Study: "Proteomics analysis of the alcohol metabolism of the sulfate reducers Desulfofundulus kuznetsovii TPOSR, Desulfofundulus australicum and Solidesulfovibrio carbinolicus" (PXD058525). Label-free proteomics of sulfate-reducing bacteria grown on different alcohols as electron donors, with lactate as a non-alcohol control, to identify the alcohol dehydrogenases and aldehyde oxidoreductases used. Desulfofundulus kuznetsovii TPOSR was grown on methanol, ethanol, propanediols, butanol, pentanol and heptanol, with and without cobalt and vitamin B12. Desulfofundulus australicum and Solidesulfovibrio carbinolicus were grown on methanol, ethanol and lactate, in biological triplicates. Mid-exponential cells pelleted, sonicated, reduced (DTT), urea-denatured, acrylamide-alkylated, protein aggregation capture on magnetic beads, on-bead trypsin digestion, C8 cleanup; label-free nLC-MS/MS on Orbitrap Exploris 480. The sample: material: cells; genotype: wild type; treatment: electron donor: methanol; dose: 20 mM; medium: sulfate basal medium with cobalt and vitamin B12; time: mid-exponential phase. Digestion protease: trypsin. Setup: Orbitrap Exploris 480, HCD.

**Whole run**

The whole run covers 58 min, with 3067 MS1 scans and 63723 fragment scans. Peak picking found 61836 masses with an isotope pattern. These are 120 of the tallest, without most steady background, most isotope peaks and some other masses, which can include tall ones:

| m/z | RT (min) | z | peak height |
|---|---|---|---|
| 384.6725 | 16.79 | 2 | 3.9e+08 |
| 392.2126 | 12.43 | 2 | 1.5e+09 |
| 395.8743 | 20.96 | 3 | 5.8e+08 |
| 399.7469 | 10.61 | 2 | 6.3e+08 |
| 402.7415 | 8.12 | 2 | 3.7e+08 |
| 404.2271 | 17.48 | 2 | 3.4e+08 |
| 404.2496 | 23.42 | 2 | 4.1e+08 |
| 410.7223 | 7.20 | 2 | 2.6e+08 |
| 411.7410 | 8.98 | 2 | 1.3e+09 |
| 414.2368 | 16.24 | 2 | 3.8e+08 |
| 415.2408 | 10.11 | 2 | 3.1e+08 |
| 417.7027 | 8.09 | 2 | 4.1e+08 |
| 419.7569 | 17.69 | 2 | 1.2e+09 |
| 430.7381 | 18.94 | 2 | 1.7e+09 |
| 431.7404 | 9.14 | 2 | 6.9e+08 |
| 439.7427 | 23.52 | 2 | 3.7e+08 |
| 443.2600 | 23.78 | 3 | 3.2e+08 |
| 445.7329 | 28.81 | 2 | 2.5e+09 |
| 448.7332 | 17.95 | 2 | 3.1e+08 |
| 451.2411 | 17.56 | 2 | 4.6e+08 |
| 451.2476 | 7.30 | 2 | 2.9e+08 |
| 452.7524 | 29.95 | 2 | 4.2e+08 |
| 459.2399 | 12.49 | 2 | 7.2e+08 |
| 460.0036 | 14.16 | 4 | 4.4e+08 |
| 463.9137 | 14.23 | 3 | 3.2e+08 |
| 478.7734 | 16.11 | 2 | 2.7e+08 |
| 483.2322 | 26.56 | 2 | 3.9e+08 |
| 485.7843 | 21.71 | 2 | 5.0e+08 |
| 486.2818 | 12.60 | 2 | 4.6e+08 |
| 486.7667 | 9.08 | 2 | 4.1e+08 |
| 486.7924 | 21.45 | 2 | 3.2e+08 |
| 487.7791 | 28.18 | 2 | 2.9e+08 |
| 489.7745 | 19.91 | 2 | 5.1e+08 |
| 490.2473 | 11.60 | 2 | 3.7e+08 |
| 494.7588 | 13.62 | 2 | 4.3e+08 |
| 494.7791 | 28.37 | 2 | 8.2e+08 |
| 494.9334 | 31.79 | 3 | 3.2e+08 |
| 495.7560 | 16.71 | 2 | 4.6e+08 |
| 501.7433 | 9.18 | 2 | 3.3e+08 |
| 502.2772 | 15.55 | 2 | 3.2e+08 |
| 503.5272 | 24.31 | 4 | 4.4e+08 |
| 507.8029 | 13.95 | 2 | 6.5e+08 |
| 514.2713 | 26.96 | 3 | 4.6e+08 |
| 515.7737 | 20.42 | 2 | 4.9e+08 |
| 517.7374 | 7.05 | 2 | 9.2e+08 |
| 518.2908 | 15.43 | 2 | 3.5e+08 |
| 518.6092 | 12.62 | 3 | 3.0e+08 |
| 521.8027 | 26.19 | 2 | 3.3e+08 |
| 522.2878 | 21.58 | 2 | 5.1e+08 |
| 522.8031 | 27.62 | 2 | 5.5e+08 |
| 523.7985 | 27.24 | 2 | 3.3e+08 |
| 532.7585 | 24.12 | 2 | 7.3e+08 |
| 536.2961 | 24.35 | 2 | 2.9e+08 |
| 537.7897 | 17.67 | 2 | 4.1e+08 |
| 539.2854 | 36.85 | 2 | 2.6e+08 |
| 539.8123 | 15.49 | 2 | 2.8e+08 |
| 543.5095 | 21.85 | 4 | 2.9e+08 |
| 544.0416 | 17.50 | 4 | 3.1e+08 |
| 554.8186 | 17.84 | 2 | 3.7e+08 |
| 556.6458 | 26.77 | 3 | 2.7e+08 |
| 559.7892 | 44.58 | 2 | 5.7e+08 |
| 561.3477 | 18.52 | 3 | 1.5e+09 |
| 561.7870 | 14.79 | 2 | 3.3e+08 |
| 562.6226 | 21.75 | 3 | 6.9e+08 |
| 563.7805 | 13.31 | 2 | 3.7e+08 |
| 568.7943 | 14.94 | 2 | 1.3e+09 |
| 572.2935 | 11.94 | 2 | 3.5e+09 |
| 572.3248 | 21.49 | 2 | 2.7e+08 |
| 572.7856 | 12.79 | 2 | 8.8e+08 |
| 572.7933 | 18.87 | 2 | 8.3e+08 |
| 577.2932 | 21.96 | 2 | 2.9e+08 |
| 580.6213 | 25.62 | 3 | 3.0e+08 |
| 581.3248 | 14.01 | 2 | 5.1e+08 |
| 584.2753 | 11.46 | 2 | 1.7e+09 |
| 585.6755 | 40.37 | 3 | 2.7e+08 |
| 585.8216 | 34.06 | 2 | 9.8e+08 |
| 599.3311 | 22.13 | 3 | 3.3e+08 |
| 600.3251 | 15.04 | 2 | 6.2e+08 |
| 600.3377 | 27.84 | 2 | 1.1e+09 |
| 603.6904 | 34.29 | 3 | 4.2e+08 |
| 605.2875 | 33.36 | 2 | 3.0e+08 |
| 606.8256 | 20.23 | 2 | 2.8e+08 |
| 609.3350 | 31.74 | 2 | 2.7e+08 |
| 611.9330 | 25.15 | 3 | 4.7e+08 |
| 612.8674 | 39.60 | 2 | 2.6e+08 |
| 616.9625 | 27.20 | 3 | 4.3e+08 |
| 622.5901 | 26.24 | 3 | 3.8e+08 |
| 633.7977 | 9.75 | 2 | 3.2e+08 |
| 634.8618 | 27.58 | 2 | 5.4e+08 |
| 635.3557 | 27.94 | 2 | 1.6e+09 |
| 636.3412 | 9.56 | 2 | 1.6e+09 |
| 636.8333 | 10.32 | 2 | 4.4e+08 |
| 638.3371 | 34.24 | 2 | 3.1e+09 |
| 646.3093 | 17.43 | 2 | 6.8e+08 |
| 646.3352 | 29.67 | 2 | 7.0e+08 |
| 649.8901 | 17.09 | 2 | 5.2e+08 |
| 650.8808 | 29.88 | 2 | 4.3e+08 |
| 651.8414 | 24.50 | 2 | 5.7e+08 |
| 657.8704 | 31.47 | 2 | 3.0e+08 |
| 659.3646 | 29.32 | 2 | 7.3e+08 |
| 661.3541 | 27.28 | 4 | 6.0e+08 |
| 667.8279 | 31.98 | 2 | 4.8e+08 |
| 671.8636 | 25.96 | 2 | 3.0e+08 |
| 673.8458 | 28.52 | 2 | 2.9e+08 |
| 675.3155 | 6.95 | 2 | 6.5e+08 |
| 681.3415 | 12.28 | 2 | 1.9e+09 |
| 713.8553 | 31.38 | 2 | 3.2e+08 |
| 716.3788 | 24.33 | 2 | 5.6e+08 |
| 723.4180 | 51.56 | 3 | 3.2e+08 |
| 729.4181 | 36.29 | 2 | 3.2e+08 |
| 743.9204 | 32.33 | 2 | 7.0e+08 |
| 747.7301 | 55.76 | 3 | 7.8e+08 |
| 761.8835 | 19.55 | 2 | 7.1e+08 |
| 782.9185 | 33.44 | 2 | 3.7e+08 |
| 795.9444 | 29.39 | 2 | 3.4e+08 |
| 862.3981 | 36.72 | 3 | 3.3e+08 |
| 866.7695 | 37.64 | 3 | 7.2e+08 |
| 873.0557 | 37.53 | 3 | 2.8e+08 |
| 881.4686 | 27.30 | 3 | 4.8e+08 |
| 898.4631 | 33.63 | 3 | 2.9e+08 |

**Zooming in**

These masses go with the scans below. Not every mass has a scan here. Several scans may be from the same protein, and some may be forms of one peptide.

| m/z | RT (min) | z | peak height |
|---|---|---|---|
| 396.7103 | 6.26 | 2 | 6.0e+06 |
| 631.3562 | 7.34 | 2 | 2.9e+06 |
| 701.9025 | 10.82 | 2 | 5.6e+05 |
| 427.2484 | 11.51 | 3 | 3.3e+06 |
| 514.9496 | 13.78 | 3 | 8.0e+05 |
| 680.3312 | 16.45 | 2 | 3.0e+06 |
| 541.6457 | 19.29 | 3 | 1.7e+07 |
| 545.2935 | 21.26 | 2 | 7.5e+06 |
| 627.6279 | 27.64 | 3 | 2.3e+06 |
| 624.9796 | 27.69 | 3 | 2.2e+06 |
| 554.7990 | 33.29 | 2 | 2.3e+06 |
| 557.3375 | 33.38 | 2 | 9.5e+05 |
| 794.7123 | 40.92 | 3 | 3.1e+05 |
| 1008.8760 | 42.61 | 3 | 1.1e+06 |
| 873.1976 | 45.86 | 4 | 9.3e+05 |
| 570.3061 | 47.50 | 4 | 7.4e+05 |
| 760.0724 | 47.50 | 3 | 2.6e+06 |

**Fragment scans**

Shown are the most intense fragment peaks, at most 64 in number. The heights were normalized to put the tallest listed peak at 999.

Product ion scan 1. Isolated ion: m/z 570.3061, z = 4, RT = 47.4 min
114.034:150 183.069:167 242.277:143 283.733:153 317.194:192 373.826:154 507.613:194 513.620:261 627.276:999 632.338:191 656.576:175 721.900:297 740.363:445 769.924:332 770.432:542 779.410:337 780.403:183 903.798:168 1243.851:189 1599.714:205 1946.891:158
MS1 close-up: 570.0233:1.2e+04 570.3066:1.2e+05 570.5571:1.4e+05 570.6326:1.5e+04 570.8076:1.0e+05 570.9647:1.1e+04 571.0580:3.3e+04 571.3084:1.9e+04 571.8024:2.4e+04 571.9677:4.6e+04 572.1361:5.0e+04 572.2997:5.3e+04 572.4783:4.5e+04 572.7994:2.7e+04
Peak identities: 317.194 [y3+] | 513.620 [y14+++] | 627.276 [b5+] | 632.338 [y6+] | 740.363 [b6+] | 769.924 [y14++] | 770.432 [y14++ isotope] | 779.410 [y7+]
Match: ERPEDIPALLDHLFSVEAAR (0.90)
From: Sigma-54-dependent Fis family transcriptional regulator (C3Y92_01215, A0A4P6HFK0, Solidesulfovibrio carbinolicus)

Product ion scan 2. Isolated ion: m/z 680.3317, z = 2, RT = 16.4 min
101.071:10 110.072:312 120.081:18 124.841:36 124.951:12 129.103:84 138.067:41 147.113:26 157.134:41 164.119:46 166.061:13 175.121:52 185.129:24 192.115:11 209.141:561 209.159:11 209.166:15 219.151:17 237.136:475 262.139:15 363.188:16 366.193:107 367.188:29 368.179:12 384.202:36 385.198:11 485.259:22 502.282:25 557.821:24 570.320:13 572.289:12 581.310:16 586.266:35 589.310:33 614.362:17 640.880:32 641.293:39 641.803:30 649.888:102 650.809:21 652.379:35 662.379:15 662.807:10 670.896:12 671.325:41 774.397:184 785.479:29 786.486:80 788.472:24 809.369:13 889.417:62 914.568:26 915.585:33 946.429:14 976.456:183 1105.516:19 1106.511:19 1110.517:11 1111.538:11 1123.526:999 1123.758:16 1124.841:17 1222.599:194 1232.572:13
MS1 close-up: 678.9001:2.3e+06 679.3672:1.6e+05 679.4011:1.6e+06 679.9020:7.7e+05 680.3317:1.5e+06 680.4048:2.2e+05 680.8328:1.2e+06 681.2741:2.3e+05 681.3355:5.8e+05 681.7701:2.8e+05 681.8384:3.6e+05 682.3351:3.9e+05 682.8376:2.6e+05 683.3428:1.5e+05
Peak identities: 101.071 [Imm-Q] | 110.072 [Imm-H] | 120.081 [Imm-F] | 175.121 [y1+] | 209.141 [a2+] | 237.136 [b2+] | 366.193 [b3-H2O+] | 384.202 [b3+] | 485.259 [y4-NH3+] | 502.282 [y4+] | 572.289 [y5-NH3+] | 586.266 [b5+] | 589.310 [y5+] | 671.325 [prec-H2O++] | 774.397 [y7+] | 889.417 [y8+] | 976.456 [y9+] | 1105.516 [y10-H2O+] | 1106.511 [y10-NH3+] | 1123.526 [y10+] | 1222.599 [y11+]
Match: HVFSDGQSPVMR (0.99)
From: Sigma-54-dependent Fis family transcriptional regulator (C3Y92_01215, A0A4P6HFK0, Solidesulfovibrio carbinolicus)

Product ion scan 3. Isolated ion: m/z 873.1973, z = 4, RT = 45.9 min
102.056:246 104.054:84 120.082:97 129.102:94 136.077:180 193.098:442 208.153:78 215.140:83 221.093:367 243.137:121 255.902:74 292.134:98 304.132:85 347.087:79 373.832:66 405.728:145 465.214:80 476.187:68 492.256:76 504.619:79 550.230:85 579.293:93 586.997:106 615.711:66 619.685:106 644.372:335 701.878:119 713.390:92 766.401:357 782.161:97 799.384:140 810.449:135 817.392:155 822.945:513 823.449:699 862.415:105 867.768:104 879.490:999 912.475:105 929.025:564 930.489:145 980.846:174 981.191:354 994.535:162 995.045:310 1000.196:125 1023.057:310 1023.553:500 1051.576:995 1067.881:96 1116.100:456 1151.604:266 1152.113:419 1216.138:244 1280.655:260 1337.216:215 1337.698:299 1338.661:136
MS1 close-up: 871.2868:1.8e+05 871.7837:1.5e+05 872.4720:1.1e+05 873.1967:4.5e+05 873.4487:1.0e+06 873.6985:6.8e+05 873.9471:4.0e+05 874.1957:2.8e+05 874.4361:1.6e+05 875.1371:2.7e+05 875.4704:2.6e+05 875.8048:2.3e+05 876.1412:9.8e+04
Peak identities: 102.056 [Imm-E] | 104.054 [Imm-M] | 136.077 [Imm-Y] | 193.098 [a2+] | 215.140 [int LE-CO] | 221.093 [b2+] | 243.137 [int LE] | 292.134 [b3+] | 405.728 [y7++] | 550.230 [b7+] | 619.685 [y16+++] | 644.372 [y11++] | 701.878 [y12++] | 713.390 [y6+] | 766.401 [y13++] | 799.384 [b10-H2O+] | 810.449 [y7+] | 817.392 [b10+] | 822.945 [y14++] | 823.449 [y14++ isotope] | 879.490 [y15++] | 912.475 [b11-H2O+] | 929.025 [y16++] | 980.846 [y27+++] | 994.535 [y17++] | 995.045 [y17++ isotope] | 1023.057 [y18++] | 1023.553 [y18++ isotope] | 1051.576 [y19++] | 1116.100 [y20++] | 1151.604 [y21++] | 1152.113 [y21++ isotope] | 1216.138 [y22++] | 1280.655 [y23++]
Match: GYAGGSGPGLLEEAEGGMVLIEDAHRLPPELAQR (0.99)
From: Sigma-54-dependent Fis family transcriptional regulator (C3Y92_01215, A0A4P6HFK0, Solidesulfovibrio carbinolicus)

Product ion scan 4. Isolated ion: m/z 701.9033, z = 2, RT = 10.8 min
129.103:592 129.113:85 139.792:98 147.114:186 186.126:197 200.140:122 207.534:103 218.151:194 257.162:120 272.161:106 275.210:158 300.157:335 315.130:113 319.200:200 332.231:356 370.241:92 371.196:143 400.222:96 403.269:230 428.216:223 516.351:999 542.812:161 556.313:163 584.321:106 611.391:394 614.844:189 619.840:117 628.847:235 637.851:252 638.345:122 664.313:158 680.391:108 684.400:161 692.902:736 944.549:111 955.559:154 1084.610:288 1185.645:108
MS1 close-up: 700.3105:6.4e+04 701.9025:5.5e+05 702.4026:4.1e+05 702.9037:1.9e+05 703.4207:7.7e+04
Peak identities: 129.103 [y1-H2O+] | 129.113 [Imm-R] | 147.114 [y1+] | 200.140 [y2-H2O+] | 218.151 [y2+] | 319.200 [y3+] | 370.241 [b6++] | 542.812 [b9++] | 584.321 [b10-H2O++] | 611.391 [b5+] | 619.840 [b11-H2O++] | 628.847 [b11++] | 664.313 [y6+] | 692.902 [prec-H2O++] | 955.559 [b8+] | 1084.610 [b9+] | 1185.645 [b10+]
Match: LRELVKSEETAK (0.99)
From: Uncharacterized protein (C3Y92_02595, A0A4P6HHE6, Solidesulfovibrio carbinolicus)

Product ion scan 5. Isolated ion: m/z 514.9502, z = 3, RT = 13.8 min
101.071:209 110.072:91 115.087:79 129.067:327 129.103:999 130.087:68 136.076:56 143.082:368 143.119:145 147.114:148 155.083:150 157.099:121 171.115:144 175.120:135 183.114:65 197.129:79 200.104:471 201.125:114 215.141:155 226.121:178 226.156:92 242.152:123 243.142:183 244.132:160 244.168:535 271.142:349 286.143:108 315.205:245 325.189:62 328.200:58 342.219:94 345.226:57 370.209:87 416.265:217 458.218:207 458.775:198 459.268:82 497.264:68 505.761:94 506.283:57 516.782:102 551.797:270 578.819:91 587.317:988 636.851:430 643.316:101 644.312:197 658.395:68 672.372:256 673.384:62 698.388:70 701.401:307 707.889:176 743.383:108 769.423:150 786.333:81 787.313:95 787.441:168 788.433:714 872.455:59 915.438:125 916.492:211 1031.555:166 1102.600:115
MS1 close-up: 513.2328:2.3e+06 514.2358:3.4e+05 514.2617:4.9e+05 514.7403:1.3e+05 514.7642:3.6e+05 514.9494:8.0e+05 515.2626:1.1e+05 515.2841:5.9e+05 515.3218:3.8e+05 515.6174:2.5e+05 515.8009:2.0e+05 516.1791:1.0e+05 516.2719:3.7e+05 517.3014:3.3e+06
Peak identities: 101.071 [a2+] | 115.087 [int AA-CO] | 129.067 [b2+] | 143.082 [int AA] | 143.119 [int AV-CO] | 171.115 [int AV] | 175.120 [y1+] | 200.104 [b3+] | 242.152 [int AAV] | 244.132 [int DK] | 271.142 [b4+] | 286.143 [int GEV] | 328.200 [y3-NH3+] | 345.226 [y3+] | 370.209 [b5+] | 416.265 [y4+] | 458.775 [y9++] | 505.761 [b12-H2O++] | 551.797 [y11++] | 587.317 [y12++] | 636.851 [y13++] | 672.372 [y14++] | 701.401 [y7+] | 707.889 [y15++] | 788.433 [y8+] | 1031.555 [y10+] | 1102.600 [y11+]
Match: GAAAVAADKSGEVAVAR (0.99)
From: Sigma-54-dependent Fis family transcriptional regulator (C3Y92_01215, A0A4P6HFK0, Solidesulfovibrio carbinolicus)

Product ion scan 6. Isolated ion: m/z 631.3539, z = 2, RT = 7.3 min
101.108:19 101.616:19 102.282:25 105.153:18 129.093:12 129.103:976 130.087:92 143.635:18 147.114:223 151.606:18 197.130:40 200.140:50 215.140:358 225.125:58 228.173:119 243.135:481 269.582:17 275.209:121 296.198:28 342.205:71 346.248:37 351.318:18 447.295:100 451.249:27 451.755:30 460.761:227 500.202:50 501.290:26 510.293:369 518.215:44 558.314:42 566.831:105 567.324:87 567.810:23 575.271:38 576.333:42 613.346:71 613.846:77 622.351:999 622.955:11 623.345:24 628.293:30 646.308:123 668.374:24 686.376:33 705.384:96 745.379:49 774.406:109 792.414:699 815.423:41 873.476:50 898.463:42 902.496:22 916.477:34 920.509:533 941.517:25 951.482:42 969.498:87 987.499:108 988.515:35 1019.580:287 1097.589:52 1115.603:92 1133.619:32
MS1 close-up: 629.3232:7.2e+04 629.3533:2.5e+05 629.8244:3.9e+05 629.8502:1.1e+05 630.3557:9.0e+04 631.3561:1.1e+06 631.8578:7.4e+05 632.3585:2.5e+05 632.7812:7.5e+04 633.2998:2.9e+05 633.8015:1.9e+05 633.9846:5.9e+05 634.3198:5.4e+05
Peak identities: 101.108 [Imm-K] | 129.103 [y1-H2O+] | 130.087 [y1-NH3+] | 147.114 [y1+] | 200.140 [int AK] | 215.140 [a2+] | 225.125 [b2-H2O+] | 228.173 [int VK] | 243.135 [b2+] | 275.209 [y2+] | 342.205 [b3+] | 346.248 [y3+] | 447.295 [y4+] | 451.755 [y8-H2O++] | 460.761 [y8++] | 501.290 [y9-H2O++] | 510.293 [y9++] | 566.831 [y10++] | 576.333 [y5+] | 622.351 [prec-H2O++] | 686.376 [b6+] | 705.384 [y6+] | 774.406 [y7-H2O+] | 792.414 [y7+] | 815.423 [b7+] | 898.463 [b8-H2O+] | 902.496 [y8-H2O+] | 920.509 [y8+] | 969.498 [b9-H2O+] | 987.499 [b9+] | 1019.580 [y9+] | 1097.589 [b10-H2O+] | 1115.603 [b10+]
Match: ELVKSEETAKK (0.99)
From: Uncharacterized protein (C3Y92_02595, A0A4P6HHE6, Solidesulfovibrio carbinolicus)

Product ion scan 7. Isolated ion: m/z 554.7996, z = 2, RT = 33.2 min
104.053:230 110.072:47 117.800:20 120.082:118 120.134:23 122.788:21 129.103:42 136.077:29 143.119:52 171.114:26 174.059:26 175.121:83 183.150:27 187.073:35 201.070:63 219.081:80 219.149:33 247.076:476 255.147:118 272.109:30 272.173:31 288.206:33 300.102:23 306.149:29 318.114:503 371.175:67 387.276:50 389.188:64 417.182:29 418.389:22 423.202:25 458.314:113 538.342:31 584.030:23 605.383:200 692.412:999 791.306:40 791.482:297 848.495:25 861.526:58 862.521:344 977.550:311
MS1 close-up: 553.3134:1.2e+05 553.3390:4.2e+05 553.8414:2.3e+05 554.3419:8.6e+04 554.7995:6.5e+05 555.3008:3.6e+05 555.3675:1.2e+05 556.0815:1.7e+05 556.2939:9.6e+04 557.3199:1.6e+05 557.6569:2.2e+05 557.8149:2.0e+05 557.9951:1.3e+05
Peak identities: 104.053 [Imm-M] | 120.082 [Imm-F] | 143.119 [int AV-CO] | 171.114 [int AV] | 175.121 [y1+] | 187.073 [int DA] | 219.081 [a2+] | 247.076 [b2+] | 288.206 [y2+] | 300.102 [b3-H2O+] | 306.149 [int SFA] | 318.114 [b3+] | 387.276 [y3+] | 389.188 [a4+] | 417.182 [b4+] | 458.314 [y4+] | 605.383 [y5+] | 692.412 [y6+] | 791.482 [y7+] | 862.521 [y8+] | 977.550 [y9+]
Match: MDAVSFAVLR (0.99)
From: Sigma-54-dependent Fis family transcriptional regulator (C3Y92_01215, A0A4P6HFK0, Solidesulfovibrio carbinolicus)

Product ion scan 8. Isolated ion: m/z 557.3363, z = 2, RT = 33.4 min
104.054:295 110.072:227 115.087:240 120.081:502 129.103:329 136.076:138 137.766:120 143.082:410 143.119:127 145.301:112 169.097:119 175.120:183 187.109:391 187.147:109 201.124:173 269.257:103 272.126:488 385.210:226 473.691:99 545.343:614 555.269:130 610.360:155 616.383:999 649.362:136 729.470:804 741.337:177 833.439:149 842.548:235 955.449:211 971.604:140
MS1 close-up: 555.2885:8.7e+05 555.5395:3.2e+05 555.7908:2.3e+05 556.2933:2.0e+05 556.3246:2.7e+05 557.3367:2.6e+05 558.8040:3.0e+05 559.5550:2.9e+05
Peak identities: 115.087 [a2+] | 143.082 [b2+] | 175.120 [y1+] | 201.124 [int IS] | 272.126 [b3+] | 385.210 [b4+] | 545.343 [y5+] | 616.383 [y6+] | 729.470 [y7+] | 842.548 [y8+] | 971.604 [y9+]
Match: AAELIAGLISR (0.99)
From: Sigma-54-dependent Fis family transcriptional regulator (C3Y92_01215, A0A4P6HFK0, Solidesulfovibrio carbinolicus)

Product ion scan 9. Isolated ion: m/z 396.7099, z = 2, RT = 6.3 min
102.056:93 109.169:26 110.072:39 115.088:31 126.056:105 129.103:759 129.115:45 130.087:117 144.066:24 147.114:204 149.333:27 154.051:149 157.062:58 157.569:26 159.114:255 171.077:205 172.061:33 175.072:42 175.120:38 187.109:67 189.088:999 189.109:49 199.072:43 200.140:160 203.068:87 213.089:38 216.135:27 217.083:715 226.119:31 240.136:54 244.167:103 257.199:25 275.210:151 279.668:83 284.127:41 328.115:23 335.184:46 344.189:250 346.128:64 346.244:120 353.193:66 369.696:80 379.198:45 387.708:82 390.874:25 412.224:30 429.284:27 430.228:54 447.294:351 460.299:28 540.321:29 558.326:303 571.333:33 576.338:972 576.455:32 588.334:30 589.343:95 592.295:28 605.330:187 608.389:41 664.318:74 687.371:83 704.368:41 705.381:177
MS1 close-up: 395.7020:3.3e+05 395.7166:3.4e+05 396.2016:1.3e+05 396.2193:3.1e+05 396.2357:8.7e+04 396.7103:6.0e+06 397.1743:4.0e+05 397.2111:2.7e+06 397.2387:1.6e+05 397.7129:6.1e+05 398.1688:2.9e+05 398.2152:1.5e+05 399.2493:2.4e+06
Against scan 6, the neutral mass is about 469.29 Da lighter. Shared peaks include scan 6's y1+, y2+, y3+, y4+, y5+ and y6+. Shifted by that mass: that scan's b6+ to 217.083 (b2+ here), b7+ to 346.128 (b3+ here).
Peak identities: 102.056 [Imm-E] | 129.103 [y1-H2O+] | 130.087 [y1-NH3+] | 147.114 [y1+] | 189.088 [a2+] | 199.072 [b2-H2O+] | 200.140 [int AK] | 217.083 [b2+] | 257.199 [y2-H2O+] | 275.210 [y2+] | 279.668 [y5-H2O++] | 328.115 [b3-H2O+] | 344.189 [y6-H2O++] | 346.128 [b3+] | 346.244 [y3+] | 353.193 [y6++] | 387.708 [prec-H2O++] | 429.284 [y4-H2O+] | 447.294 [y4+] | 558.326 [y5-H2O+] | 576.338 [y5+] | 687.371 [y6-H2O+] | 705.381 [y6+]
Match: SEETAKK (0.99)
From: Uncharacterized protein (C3Y92_02595, A0A4P6HHE6, Solidesulfovibrio carbinolicus)

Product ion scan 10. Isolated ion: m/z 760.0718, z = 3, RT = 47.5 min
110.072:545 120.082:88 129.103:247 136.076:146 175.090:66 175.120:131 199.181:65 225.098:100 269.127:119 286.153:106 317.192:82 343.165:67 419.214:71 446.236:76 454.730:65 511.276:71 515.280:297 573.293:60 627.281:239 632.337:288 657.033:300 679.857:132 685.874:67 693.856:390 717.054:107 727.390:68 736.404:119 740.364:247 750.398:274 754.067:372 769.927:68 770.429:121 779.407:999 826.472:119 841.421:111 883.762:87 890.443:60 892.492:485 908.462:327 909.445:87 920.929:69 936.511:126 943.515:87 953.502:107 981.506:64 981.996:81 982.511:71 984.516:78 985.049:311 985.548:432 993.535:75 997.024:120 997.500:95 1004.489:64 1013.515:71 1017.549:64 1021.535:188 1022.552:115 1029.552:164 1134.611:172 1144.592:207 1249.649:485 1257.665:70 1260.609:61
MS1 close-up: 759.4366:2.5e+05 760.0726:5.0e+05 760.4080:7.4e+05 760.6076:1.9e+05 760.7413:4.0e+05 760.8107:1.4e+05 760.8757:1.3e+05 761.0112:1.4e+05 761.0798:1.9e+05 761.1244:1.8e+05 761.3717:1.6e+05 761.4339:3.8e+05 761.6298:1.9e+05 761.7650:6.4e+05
Same neutral mass as scan 1, at another charge and at about the same time. The peaks in common include scan 1's b5+, b6+, y3+, y6+, y7+ and y14++.
Peak identities: 110.072 [Imm-H] | 120.082 [Imm-F] | 175.120 [y1+] | 269.127 [b2-NH3+] | 286.153 [b2+] | 317.192 [y3+] | 419.214 [b7++] | 446.236 [y4+] | 454.730 [b8++] | 511.276 [b9++] | 515.280 [y9++] | 627.281 [b5+] | 632.337 [y6+] | 685.874 [y12++] | 693.856 [b12++] | 717.054 [y19+++] | 740.364 [b6+] | 750.398 [b13++] | 754.067 [prec-H2O+++] | 769.927 [y14++] | 770.429 [y14++ isotope] | 779.407 [y7+] | 826.472 [y15++] | 890.443 [b8-H2O+] | 892.492 [y8+] | 908.462 [b8+] | 981.506 [b17++] | 993.535 [a9+] | 997.024 [y18++] | 1004.489 [b9-NH3+] | 1021.535 [b9+] | 1029.552 [y9+] | 1134.611 [b10+] | 1144.592 [y10+] | 1249.649 [b11+] | 1257.665 [y11+]
Match: ERPEDIPALLDHLFSVEAAR (0.99)
From: Sigma-54-dependent Fis family transcriptional regulator (C3Y92_01215, A0A4P6HFK0, Solidesulfovibrio carbinolicus)

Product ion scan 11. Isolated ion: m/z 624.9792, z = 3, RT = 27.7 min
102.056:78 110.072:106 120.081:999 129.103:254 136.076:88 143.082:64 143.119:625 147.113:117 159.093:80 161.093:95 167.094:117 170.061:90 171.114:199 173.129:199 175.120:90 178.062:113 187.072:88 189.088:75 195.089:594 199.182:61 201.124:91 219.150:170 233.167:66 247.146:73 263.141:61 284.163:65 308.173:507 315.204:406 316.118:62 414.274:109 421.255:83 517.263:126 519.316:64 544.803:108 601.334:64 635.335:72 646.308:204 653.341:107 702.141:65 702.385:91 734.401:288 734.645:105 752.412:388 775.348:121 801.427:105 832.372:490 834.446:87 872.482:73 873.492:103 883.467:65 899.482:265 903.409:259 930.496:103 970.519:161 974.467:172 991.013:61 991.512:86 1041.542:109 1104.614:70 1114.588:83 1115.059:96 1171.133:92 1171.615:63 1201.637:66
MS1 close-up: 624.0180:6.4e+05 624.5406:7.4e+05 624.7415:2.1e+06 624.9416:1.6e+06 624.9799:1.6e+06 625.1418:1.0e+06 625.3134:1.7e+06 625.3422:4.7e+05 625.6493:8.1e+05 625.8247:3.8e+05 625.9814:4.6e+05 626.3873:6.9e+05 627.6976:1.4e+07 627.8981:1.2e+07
Peak identities: 102.056 [Imm-E] | 110.072 [Imm-H] | 120.081 [Imm-F] | 129.103 [y1-H2O+] | 143.082 [int AA] | 143.119 [a2+] | 147.113 [y1+] | 171.114 [b2+] | 187.072 [int GE] | 201.124 [y2-NH3+] | 219.150 [int VF-CO] | 247.146 [int VF] | 308.173 [b3+] | 315.204 [y3+] | 316.118 [int GEE] | 517.263 [y5+] | 635.335 [b6-H2O+] | 646.308 [y6+] | 653.341 [b6+] | 734.401 [b7-H2O+] | 752.412 [b7+] | 775.348 [y7+] | 832.372 [y8+] | 899.482 [b8+] | 903.409 [y9+] | 970.519 [b9+]
Match: AVHPFTVFAAGEESDPAK (0.99)
From: Sigma-54-dependent Fis family transcriptional regulator (C3Y92_01215, A0A4P6HFK0, Solidesulfovibrio carbinolicus)

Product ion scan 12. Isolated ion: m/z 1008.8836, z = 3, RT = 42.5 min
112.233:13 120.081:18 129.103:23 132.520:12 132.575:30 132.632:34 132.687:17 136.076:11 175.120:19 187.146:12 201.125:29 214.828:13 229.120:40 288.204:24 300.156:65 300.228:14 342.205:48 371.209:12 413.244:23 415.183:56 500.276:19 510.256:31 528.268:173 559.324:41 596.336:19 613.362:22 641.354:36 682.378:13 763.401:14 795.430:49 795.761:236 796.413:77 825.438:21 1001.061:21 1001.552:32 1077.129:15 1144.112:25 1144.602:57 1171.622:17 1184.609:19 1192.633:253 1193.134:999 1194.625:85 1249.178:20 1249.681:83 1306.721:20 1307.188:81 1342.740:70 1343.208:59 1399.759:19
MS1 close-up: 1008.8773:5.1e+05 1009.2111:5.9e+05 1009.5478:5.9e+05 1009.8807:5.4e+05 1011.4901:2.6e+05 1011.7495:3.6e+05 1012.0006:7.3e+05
Peak identities: 175.120 [y1+] | 201.125 [a2+] | 229.120 [b2+] | 288.204 [y2+] | 300.156 [int DIA] | 342.205 [b3+] | 413.244 [b4+] | 415.183 [int DIAD] | 500.276 [a5+] | 510.256 [b5-H2O+] | 528.268 [b5+] | 559.324 [y5+] | 613.362 [a6+] | 641.354 [b6+] | 1144.112 [y21++] | 1192.633 [y22++] | 1249.178 [y23++]
Match: IDIADIPPEVLAEGERPPVLPEDAAELR (0.90)
From: Sigma-54-dependent Fis family transcriptional regulator (C3Y92_01215, A0A4P6HFK0, Solidesulfovibrio carbinolicus)

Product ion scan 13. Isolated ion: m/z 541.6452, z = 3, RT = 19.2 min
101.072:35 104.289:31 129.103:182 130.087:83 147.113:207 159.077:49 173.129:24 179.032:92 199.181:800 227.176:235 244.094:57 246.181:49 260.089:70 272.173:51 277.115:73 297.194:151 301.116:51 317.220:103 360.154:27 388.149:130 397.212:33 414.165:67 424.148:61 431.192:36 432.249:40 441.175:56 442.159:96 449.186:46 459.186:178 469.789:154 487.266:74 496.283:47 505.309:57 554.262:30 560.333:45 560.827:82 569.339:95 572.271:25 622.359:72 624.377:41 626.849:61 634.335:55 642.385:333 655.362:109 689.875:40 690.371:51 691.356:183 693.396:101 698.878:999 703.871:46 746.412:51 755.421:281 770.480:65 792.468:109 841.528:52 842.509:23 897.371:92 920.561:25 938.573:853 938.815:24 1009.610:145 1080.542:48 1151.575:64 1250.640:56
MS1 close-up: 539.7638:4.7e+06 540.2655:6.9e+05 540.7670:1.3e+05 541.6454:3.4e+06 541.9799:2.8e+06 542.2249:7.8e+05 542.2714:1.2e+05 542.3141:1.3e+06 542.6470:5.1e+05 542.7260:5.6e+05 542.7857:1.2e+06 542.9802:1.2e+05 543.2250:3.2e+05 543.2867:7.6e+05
Peak identities: 101.072 [Imm-Q] | 129.103 [y1-H2O+] | 130.087 [y1-NH3+] | 147.113 [y1+] | 199.181 [a2+] | 227.176 [b2+] | 244.094 [int DQ] | 246.181 [y2+] | 260.089 [int SGD] | 297.194 [int PAK] | 301.116 [int GDQ] | 317.220 [y3+] | 388.149 [int SGDQ] | 397.212 [int PLDA] | 432.249 [y4+] | 469.789 [y9++] | 496.283 [int PLDAV] | 505.309 [y10++] | 560.333 [y11-H2O++] | 560.827 [y11-NH3++] | 569.339 [y11++] | 622.359 [int PAKPLD] | 624.377 [y6-H2O+] | 626.849 [y12++] | 642.385 [y6+] | 655.362 [y13++] | 689.875 [y14-H2O++] | 690.371 [y14-NH3++] | 698.878 [y14++] | 746.412 [y15-H2O++] | 755.421 [y15++] | 770.480 [y7+] | 920.561 [y9-H2O+] | 938.573 [y9+] | 1009.610 [y10+]
Match: ILSGDQAPAKPLDAVK (0.99)
From: Uncharacterized protein (C3Y92_02595, A0A4P6HHE6, Solidesulfovibrio carbinolicus)

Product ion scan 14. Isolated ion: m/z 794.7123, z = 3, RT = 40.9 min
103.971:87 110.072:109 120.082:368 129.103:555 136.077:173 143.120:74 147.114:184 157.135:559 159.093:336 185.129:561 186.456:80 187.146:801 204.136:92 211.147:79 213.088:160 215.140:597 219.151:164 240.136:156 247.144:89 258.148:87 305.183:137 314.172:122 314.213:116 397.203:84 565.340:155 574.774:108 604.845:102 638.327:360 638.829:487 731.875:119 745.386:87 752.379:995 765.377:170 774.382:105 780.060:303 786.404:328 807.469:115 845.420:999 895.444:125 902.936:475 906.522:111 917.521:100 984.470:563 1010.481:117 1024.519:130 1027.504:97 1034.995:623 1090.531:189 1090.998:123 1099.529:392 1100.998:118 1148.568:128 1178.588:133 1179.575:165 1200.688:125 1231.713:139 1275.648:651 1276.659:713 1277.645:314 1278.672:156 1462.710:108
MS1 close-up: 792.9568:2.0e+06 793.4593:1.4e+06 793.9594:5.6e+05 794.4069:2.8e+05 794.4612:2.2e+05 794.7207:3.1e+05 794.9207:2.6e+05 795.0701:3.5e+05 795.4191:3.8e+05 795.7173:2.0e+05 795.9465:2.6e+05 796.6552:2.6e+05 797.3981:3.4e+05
Peak identities: 136.077 [Imm-Y] | 157.135 [a2+] | 159.093 [Imm-W] | 185.129 [b2+] | 314.172 [b3+] | 397.203 [b4-H2O+] | 752.379 [y13++] | 845.420 [y14++] | 902.936 [y15++] | 984.470 [y16++] | 1034.995 [y17++] | 1090.998 [y18-NH3++] | 1099.529 [y18++]
Match: ALETYDWPGNIREMELMASR (0.90)
From: Sigma-54-dependent Fis family transcriptional regulator (C3Y92_01215, A0A4P6HFK0, Solidesulfovibrio carbinolicus)

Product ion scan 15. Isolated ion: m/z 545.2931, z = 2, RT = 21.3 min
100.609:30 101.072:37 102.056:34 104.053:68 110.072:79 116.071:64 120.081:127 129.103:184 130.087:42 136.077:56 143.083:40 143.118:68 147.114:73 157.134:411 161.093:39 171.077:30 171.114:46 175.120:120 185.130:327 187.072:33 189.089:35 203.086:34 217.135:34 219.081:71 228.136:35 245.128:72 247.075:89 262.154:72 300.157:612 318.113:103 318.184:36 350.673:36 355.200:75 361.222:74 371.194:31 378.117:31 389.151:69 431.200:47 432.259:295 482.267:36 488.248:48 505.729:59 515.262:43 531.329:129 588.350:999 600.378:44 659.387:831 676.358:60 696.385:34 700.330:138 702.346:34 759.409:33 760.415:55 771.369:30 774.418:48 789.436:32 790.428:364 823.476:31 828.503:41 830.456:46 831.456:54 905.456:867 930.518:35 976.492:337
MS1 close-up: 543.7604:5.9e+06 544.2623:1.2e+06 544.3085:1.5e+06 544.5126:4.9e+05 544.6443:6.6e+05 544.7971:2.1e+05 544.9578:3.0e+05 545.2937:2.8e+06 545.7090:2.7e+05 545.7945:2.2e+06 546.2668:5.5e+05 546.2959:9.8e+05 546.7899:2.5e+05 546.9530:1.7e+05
Peak identities: 104.053 [Imm-M] | 143.118 [int VA-CO] | 157.134 [a2+] | 171.114 [int VA] | 175.120 [y1+] | 185.130 [b2+] | 187.072 [int AD] | 203.086 [int MA] | 219.081 [int DM-CO] | 228.136 [int AGV] | 245.128 [y2-NH3+] | 247.075 [int DM] | 262.154 [y2+] | 300.157 [b3+] | 318.113 [int ADM] | 361.222 [y3+] | 389.151 [int ADMA] | 431.200 [b4+] | 432.259 [y4+] | 531.329 [y5+] | 588.350 [y6+] | 659.387 [y7+] | 790.428 [y8+] | 905.456 [y9+] | 976.492 [y10+]
Match: LADMAGVAVSR (0.99)
From: Sigma-54-dependent Fis family transcriptional regulator (C3Y92_01215, A0A4P6HFK0, Solidesulfovibrio carbinolicus)

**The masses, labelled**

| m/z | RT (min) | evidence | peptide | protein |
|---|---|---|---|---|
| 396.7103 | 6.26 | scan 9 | SEETAKK | Uncharacterized protein (A0A4P6HHE6) |
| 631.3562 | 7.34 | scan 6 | ELVKSEETAKK | Uncharacterized protein (A0A4P6HHE6) |
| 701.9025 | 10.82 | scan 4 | LRELVKSEETAK | Uncharacterized protein (A0A4P6HHE6) |
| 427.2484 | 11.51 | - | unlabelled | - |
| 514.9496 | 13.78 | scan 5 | GAAAVAADKSGEVAVAR | Sigma-54-dependent Fis family transcriptional regulator (A0A4P6HFK0) |
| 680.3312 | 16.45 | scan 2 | HVFSDGQSPVMR | Sigma-54-dependent Fis family transcriptional regulator (A0A4P6HFK0) |
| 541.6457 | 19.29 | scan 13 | ILSGDQAPAKPLDAVK | Uncharacterized protein (A0A4P6HHE6) |
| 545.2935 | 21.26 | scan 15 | LADMAGVAVSR | Sigma-54-dependent Fis family transcriptional regulator (A0A4P6HFK0) |
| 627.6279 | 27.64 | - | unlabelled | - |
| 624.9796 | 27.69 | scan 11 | AVHPFTVFAAGEESDPAK | Sigma-54-dependent Fis family transcriptional regulator (A0A4P6HFK0) |
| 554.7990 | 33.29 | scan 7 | MDAVSFAVLR | Sigma-54-dependent Fis family transcriptional regulator (A0A4P6HFK0) |
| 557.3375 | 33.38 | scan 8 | AAELIAGLISR | Sigma-54-dependent Fis family transcriptional regulator (A0A4P6HFK0) |
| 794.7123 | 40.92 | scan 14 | ALETYDWPGNIREMELMASR | Sigma-54-dependent Fis family transcriptional regulator (A0A4P6HFK0) |
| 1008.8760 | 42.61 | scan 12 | IDIADIPPEVLAEGERPPVLPEDAAELR | Sigma-54-dependent Fis family transcriptional regulator (A0A4P6HFK0) |
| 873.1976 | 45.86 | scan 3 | GYAGGSGPGLLEEAEGGMVLIEDAHRLPPELAQR | Sigma-54-dependent Fis family transcriptional regulator (A0A4P6HFK0) |
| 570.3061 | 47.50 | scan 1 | ERPEDIPALLDHLFSVEAAR | Sigma-54-dependent Fis family transcriptional regulator (A0A4P6HFK0) |
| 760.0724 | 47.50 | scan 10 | ERPEDIPALLDHLFSVEAAR | Sigma-54-dependent Fis family transcriptional regulator (A0A4P6HFK0) |

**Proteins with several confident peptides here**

- Scans 1, 2, 3, 5, 7, 8, 10, 11, 12, 14 and 15: 10 peptides of Sigma-54-dependent Fis family transcriptional regulator (C3Y92_01215, A0A4P6HFK0, Solidesulfovibrio carbinolicus). These scans cover residues 1-10, 91-107, 145-166, 187-198, 238-255, 266-299, 354-373, 387-406 and 416-443 of its 492 residues.
- Scans 4, 6, 9 and 13: 4 peptides of Uncharacterized protein (C3Y92_02595, A0A4P6HHE6, Solidesulfovibrio carbinolicus). These scans cover residues 453-465 and 476-491 of its 493 residues.